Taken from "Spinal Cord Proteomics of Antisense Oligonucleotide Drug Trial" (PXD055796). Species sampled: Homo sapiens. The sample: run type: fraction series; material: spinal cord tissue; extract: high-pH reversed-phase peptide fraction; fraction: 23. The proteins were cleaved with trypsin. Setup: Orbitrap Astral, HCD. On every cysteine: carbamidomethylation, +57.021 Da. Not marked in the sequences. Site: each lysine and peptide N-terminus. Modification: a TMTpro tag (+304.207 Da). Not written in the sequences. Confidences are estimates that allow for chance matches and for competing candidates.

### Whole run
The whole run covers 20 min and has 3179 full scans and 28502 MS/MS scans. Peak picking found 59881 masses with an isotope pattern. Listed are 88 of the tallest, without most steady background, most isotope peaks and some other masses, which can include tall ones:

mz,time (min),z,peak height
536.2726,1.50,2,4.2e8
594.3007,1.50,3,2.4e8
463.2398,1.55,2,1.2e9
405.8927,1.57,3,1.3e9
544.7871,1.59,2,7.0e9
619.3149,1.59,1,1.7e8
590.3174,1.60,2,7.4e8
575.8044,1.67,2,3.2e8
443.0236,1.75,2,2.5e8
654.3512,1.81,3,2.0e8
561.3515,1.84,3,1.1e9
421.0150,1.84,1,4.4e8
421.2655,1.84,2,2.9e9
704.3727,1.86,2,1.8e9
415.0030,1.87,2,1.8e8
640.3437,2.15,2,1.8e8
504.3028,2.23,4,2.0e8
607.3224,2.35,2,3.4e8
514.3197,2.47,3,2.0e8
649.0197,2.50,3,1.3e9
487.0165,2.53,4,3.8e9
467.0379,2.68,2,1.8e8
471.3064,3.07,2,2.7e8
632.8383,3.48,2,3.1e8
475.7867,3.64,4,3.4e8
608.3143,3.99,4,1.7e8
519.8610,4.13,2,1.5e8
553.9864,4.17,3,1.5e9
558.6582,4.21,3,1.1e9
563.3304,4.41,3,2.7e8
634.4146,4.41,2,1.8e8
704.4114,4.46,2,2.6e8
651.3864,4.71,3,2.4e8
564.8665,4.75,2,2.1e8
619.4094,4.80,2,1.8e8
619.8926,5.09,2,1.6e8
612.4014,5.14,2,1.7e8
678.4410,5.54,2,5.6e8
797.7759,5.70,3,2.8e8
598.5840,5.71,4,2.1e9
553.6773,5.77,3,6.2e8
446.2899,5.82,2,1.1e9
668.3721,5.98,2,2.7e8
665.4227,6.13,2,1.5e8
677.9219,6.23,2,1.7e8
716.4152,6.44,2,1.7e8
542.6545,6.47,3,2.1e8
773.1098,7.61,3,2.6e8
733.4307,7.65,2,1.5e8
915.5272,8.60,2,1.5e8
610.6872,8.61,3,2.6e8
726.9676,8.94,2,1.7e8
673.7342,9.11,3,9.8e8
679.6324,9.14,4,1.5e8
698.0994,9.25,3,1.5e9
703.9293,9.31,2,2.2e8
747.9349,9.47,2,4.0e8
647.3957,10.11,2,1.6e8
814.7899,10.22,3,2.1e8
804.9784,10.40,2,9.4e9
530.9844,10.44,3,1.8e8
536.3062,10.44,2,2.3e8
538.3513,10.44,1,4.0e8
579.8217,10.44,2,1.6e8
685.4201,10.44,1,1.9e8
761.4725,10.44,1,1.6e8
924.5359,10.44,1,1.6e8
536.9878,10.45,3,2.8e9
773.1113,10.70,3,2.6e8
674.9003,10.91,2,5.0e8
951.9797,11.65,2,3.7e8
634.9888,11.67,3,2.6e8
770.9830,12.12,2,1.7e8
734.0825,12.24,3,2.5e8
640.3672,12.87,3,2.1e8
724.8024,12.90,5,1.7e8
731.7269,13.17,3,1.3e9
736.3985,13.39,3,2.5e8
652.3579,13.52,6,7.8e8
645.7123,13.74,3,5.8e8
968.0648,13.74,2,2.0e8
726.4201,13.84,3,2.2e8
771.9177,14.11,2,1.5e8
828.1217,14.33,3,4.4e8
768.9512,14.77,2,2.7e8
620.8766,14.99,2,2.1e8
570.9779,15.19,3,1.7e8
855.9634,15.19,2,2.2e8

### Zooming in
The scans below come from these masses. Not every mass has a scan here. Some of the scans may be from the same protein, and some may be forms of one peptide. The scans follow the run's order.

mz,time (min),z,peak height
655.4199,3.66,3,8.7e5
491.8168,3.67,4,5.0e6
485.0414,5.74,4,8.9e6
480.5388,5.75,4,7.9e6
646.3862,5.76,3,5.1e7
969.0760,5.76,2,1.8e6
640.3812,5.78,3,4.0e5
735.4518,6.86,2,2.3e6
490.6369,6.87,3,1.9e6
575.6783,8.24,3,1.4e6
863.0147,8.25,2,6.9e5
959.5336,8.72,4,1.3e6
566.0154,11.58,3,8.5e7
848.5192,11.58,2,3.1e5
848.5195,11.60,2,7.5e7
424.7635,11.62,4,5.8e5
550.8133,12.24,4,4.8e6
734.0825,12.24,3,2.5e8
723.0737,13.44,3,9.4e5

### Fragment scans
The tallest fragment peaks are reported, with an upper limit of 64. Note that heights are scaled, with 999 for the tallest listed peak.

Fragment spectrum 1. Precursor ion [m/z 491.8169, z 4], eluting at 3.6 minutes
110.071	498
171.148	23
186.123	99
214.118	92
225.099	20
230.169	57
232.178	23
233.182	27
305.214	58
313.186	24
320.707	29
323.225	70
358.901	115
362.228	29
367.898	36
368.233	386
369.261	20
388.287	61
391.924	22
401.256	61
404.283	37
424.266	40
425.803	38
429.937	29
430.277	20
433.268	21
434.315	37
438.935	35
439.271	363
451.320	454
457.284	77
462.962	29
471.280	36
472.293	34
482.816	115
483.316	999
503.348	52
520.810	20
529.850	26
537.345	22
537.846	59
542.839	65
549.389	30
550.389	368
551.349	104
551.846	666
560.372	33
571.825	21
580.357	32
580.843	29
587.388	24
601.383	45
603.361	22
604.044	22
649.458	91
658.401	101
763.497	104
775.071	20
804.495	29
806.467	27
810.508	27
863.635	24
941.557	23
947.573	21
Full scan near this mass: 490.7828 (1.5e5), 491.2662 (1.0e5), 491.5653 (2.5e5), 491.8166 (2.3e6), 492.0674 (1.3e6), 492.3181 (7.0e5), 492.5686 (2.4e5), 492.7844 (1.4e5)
Best candidate: KLDHVNVVK
Confidence: 99%
Identified fragments: 451.320: y1; 550.389: y2; 649.458: y3; 763.497: y4; 369.261: b1^2; 425.803: b2^2; 483.316: b3^2; 551.846: b4^2; 368.233: b4^3; 601.383: b5^2; 401.256: b5^3; 658.401: b6^2; 439.271: b6^3; 472.293: b7^3; 542.839: b4-18^2; 186.123: VN-28 internal; 214.118: VN internal; 313.186: VNV internal; 110.071: H immonium; 305.214: tag ion

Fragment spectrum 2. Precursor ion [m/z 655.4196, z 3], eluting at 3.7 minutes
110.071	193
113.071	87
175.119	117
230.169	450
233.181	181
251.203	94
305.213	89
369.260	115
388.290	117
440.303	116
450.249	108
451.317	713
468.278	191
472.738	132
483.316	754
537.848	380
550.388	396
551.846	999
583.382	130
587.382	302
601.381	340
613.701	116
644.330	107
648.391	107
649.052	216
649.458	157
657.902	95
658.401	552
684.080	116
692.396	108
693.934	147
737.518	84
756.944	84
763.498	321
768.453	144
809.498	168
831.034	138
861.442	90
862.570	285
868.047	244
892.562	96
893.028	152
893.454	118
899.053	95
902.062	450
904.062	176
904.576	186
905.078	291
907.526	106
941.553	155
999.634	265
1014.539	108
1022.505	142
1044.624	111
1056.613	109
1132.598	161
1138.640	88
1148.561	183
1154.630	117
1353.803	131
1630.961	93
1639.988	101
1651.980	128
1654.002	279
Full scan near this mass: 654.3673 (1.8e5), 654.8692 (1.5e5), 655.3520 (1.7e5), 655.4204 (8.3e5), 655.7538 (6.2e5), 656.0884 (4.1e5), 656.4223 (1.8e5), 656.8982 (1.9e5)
Same neutral mass as scan 1, at another charge and at about the same time. Shared peaks include scan 1's b3^2, b4^2, b5^2, b6^2, y1, y2, y3 and y4.
Best candidate: KLDHVNVVK
Confidence: 99%
Identified fragments: 451.317: y1; 550.388: y2; 649.458: y3; 763.498: y4; 862.570: y5; 999.634: y6; 737.518: b1; 369.260: b1^2; 483.316: b3^2; 551.846: b4^2; 601.381: b5^2; 658.401: b6^2; 110.071: H immonium; 305.213: tag ion

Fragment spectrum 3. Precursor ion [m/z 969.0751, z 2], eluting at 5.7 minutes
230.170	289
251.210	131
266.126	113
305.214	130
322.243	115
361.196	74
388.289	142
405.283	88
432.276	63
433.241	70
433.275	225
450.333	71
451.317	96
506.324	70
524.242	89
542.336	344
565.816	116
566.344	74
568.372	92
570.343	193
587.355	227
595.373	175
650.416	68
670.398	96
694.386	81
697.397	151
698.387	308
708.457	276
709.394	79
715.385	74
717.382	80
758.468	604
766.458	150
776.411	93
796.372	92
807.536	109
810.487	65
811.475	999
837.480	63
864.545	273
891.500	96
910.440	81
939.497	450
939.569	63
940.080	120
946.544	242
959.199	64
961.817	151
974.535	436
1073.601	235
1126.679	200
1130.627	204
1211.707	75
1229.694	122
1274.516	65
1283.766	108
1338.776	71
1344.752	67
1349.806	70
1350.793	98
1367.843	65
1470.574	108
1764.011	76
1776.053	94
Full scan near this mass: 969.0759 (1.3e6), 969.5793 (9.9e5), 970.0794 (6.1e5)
Best candidate: QHQLYVGVLGSK
Confidence: 99%
Identified fragments: 451.317: y1; 595.373: y3; 708.457: y4; 864.545: y6; 1126.679: y8; 433.275: b1; 698.387: b3; 811.475: b4; 974.535: b5; 1073.601: b6; 1130.627: b7; 565.816: b7^2; 1229.694: b8; 1349.806: y10-18; 1350.793: y10-17; 405.283: a1; 542.336: a2; 670.398: a3; 946.544: a5; 266.126: HQ internal; 433.241: LYVG internal; 305.214: tag ion

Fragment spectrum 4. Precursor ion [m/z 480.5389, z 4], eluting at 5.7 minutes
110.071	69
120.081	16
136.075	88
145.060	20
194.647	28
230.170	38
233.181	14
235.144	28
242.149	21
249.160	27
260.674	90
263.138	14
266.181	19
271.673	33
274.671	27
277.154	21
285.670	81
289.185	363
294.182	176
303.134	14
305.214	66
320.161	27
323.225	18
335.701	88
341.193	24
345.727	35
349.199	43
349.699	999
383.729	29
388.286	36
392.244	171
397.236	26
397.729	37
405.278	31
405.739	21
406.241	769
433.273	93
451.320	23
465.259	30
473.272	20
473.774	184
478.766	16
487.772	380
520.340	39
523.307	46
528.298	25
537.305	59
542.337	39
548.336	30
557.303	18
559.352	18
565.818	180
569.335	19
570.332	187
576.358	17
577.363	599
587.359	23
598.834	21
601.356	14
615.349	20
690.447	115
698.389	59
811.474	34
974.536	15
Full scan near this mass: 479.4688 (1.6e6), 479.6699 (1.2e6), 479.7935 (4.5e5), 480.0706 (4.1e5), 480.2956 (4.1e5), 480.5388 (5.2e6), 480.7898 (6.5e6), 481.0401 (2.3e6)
Against scan 3, the neutral mass is about 18.01 Da lighter. Recurring here: scan 3's b1, b3, b4, b5, b7^2 and y1. Shifted by that mass: scan 3's y3 to 577.363, y4 to 690.447.
Best candidate: QHQLYVGVLGS(-h2o)K
Confidence: 90%
Identified fragments: 451.320: y1; 520.340: y2; 260.674: y2^2; 577.363: y3; 289.185: y3^2; 690.447: y4; 345.727: y4^2; 433.273: b1; 570.332: b2; 285.670: b2^2; 698.389: b3; 349.699: b3^2; 811.474: b4; 406.241: b4^2; 974.536: b5; 487.772: b5^2; 537.305: b6^2; 565.818: b7^2; 615.349: b8^2; 559.352: y3-18; 277.154: b2-17^2; 397.236: b4-18^2; 397.729: b4-17^2; 478.766: b5-18^2; 528.298: b6-18^2; 557.303: b7-17^2; 405.278: a1; 542.337: a2; 235.144: YV-28 internal; 242.149: QL internal; 263.138: YV internal; 320.161: YVG internal; 110.071: H immonium; 136.075: Y immonium; 305.214: tag ion

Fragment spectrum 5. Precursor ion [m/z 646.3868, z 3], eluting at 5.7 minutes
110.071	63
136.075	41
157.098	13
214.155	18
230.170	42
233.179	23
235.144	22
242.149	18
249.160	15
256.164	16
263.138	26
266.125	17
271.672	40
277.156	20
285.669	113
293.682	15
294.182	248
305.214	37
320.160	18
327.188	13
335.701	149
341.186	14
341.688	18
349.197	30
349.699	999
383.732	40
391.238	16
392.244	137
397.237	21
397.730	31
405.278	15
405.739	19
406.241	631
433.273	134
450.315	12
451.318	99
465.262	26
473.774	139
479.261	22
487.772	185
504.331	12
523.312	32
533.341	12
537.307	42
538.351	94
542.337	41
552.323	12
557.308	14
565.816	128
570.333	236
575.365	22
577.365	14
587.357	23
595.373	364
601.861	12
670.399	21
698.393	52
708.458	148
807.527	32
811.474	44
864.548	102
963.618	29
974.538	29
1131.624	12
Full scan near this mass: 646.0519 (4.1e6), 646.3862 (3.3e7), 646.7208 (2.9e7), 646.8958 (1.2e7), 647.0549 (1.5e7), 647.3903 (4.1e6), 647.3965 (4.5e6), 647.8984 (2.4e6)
Same neutral mass as scan 3, at another charge and at about the same time. Shared peaks include that scan's b3, b4, b5, b7^2, y1, y3, y4 and y6.
Best candidate: QHQLYVGVLGSK
Confidence: 99%
Identified fragments: 451.318: y1; 538.351: y2; 595.373: y3; 708.458: y4; 807.527: y5; 864.548: y6; 963.618: y7; 433.273: b1; 570.333: b2; 285.669: b2^2; 698.393: b3; 349.699: b3^2; 811.474: b4; 406.241: b4^2; 974.538: b5; 487.772: b5^2; 537.307: b6^2; 565.816: b7^2; 577.365: y3-18; 552.323: b2-18; 277.156: b2-17^2; 341.186: b3-17^2; 397.237: b4-18^2; 397.730: b4-17^2; 479.261: b5-17^2; 557.308: b7-17^2; 405.278: a1; 542.337: a2; 670.399: a3; 157.098: VG internal; 214.155: QL-28 internal; 235.144: YV-28 internal; 242.149: QL internal; 256.164: VGV internal; 263.138: YV internal; 266.125: HQ internal; 320.160: YVG internal; 110.071: H immonium; 136.075: Y immonium; 305.214: tag ion

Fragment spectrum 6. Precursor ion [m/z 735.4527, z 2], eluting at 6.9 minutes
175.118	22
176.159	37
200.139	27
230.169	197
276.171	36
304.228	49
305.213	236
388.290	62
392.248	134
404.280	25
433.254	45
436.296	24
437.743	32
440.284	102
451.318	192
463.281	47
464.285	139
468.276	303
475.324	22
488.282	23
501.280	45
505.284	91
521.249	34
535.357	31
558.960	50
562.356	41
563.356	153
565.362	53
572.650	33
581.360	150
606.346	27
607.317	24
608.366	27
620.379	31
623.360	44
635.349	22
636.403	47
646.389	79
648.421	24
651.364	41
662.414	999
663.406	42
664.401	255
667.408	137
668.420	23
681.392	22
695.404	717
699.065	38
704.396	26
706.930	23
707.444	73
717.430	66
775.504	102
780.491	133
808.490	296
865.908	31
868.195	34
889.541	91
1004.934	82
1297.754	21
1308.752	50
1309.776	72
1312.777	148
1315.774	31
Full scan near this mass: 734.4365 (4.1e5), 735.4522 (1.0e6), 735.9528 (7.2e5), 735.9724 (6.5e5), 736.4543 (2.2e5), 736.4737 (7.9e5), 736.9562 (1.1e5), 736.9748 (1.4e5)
Best candidate: YLNIPNK
Confidence: 99%
Identified fragments: 451.318: y1; 565.362: y2; 662.414: y3; 775.504: y4; 889.541: y5; 468.276: b1; 581.360: b2; 695.404: b3; 808.490: b4; 563.356: b2-18; 440.284: a1; 667.408: a3; 780.491: a4; 305.213: tag ion

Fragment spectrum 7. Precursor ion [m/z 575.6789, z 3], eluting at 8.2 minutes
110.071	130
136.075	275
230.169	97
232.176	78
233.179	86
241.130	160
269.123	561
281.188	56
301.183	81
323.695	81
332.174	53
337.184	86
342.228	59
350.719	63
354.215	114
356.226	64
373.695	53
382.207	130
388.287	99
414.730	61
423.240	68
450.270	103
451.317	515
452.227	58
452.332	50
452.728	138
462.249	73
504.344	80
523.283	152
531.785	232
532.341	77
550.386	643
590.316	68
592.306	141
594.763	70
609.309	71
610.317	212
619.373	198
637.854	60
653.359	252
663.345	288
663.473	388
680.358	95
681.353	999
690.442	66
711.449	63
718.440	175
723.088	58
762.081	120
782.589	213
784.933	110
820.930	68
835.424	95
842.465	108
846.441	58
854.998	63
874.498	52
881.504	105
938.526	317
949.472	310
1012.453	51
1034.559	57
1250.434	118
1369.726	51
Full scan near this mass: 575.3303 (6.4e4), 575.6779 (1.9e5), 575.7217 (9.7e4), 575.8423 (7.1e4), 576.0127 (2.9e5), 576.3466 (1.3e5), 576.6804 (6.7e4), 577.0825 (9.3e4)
Best candidate: SMSAPGNLLVK
Confidence: 99%
Identified fragments: 451.317: y1; 550.386: y2; 663.473: y3; 523.283: b2; 610.317: b3; 681.353: b4; 835.424: b6; 949.472: b7; 592.306: b3-18; 663.345: b4-18; 653.359: a4; 269.123: PGN internal; 382.207: PGNL internal

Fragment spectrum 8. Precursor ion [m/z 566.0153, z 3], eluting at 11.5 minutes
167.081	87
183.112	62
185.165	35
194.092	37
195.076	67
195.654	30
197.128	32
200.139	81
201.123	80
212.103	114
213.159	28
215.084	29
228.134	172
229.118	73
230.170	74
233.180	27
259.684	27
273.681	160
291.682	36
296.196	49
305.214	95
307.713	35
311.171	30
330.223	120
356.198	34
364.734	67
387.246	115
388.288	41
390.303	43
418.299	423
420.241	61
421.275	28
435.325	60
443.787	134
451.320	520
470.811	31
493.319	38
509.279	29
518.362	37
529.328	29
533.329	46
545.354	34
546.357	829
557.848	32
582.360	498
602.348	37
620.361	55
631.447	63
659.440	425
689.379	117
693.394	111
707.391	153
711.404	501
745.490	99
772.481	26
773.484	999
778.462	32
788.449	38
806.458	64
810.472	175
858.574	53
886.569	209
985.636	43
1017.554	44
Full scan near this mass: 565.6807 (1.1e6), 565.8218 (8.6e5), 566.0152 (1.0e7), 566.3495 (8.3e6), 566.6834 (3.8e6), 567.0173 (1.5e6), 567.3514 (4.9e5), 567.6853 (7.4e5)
Best candidate: LQLNIVEMK
Confidence: 99%
Identified fragments: 451.320: y1; 582.360: y2; 291.682: y2^2; 711.404: y3; 810.472: y4; 418.299: b1; 546.357: b2; 659.440: b3; 773.484: b4; 886.569: b5; 985.636: b6; 693.394: y3-18; 529.328: b2-17; 390.303: a1; 518.362: a2; 631.447: a3; 745.490: a4; 858.574: a5; 185.165: IV-28 internal; 200.139: LN-28 internal; 201.123: VE-28 internal; 213.159: IV internal; 228.134: LN internal; 229.118: VE internal; 305.214: tag ion

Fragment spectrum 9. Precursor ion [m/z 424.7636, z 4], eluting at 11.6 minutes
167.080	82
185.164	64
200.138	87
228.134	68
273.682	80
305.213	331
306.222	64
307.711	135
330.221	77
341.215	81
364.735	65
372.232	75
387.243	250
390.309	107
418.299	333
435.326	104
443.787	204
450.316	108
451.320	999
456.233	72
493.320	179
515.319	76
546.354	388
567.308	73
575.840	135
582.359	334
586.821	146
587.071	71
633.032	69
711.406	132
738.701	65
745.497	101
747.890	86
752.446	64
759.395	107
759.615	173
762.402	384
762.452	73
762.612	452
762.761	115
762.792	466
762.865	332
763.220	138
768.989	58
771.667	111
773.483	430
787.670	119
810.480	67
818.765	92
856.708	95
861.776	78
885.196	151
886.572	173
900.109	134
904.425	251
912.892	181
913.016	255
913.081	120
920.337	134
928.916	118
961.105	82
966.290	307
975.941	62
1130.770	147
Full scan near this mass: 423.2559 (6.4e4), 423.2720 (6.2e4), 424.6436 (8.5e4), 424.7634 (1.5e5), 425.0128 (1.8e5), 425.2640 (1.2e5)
The same neutral mass as scan 8, at another charge and at about the same time. Recurring here: that scan's b1, b2, b4, b5, y1, y2, y3 and y4.
Best candidate: LQLNIVEMK
Confidence: 99%
Identified fragments: 451.320: y1; 582.359: y2; 711.406: y3; 810.480: y4; 575.840: y7^2; 418.299: b1; 546.354: b2; 773.483: b4; 886.572: b5; 390.309: a1; 305.213: tag ion

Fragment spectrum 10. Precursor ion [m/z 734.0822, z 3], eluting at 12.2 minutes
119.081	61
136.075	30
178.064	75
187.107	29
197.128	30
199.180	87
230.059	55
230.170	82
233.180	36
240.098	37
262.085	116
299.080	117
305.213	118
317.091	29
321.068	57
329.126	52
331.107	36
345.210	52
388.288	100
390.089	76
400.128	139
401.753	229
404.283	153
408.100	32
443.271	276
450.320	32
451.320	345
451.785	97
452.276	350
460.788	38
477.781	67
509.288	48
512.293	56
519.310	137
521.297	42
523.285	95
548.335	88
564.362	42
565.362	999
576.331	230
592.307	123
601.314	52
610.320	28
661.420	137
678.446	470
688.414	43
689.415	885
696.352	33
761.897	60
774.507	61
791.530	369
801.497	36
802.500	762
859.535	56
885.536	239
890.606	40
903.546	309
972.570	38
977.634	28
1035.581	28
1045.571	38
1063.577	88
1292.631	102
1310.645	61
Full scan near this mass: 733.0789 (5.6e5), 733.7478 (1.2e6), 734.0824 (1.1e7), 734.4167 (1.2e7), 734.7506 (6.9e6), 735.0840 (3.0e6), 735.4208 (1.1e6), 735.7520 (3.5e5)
Best candidate: VDGLLTCCSVLINK
Confidence: 99%
Identified fragments: 451.320: y1; 565.362: y2; 678.446: y3; 791.530: y4; 890.606: y5; 977.634: y6; 404.283: b1; 519.310: b2; 576.331: b3; 689.415: b4; 802.500: b5; 903.546: b6; 1063.577: b7; 1310.645: b9; 661.420: y3-17; 774.507: y4-17; 885.536: b6-18; 1045.571: b7-18; 1292.631: b9-18; 548.335: a3; 1035.581: a7; 187.107: SV internal; 262.085: TC internal; 321.068: CC internal; 390.089: CCS-18 internal; 408.100: CCS internal; 305.213: tag ion

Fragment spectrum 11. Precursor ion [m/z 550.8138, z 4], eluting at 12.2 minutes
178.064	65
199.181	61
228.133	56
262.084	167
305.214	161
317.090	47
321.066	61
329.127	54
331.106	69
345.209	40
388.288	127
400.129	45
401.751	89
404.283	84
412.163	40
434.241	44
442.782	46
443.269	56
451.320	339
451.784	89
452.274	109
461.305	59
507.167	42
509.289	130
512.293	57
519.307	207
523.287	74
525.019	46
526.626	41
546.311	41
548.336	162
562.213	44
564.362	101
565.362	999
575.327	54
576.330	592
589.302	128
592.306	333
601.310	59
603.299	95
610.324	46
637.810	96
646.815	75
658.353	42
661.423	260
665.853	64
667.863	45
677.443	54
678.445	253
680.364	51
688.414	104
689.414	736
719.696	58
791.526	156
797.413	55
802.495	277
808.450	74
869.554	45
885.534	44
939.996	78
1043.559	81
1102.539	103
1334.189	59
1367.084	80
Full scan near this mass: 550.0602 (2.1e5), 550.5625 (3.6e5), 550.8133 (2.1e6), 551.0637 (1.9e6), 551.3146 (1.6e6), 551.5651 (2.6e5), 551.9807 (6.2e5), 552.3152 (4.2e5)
The same neutral mass as scan 10, in a different charge state and at about the same time. The peaks in common include that scan's b2, b3, b4, b5, y1, y2, y3 and y4.
Best candidate: VDGLLTCCSVLINK
Confidence: 99%
Identified fragments: 451.320: y1; 565.362: y2; 678.445: y3; 791.526: y4; 404.283: b1; 519.307: b2; 576.330: b3; 689.414: b4; 802.495: b5; 661.423: y3-17; 885.534: b6-18; 548.336: a3; 546.311: precursor-18^4; 228.133: IN internal; 262.084: TC internal; 321.066: CC internal; 507.167: CCSV internal; 305.214: tag ion

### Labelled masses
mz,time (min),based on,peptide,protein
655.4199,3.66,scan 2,KLDHVNVVK,CAMKK1
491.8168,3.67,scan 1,KLDHVNVVK,CAMKK1
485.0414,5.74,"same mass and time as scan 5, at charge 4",QHQLYVGVLGSK,DDAH1
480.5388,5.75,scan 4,QHQLYVGVLGS(-h2o)K,DDAH1
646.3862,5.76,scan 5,QHQLYVGVLGSK,DDAH1
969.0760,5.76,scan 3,QHQLYVGVLGSK,DDAH1
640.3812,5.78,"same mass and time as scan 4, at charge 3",QHQLYVGVLGS(-h2o)K,DDAH1
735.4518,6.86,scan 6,YLNIPNK,DDAH1
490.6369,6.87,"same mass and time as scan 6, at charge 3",YLNIPNK,DDAH1
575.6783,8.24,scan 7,SMSAPGNLLVK,CAMKK1
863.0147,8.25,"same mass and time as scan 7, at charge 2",SMSAPGNLLVK,CAMKK1
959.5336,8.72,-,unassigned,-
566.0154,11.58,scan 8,LQLNIVEMK,DDAH1
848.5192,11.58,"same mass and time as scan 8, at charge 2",LQLNIVEMK,DDAH1
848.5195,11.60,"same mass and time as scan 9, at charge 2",LQLNIVEMK,DDAH1
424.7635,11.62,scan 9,LQLNIVEMK,DDAH1
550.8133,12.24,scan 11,VDGLLTCCSVLINK,DDAH1
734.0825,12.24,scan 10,VDGLLTCCSVLINK,DDAH1
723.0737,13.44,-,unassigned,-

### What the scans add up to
- Scans 1, 2 and 7: 2 peptides of Calcium/calmodulin-dependent protein kinase kinase 1 (CAMKK1, Q8N5S9). These scans cover residues 205-213 and 473-483 of its 505 residues.
- Scans 3, 4, 5, 6, 8, 9, 10 and 11: 4 peptides of N(G),N(G)-dimethylarginine dimethylaminohydrolase 1 (DDAH1, O94760). These scans cover residues 46-57, 112-120, 224-230 and 268-281 of its 285 residues.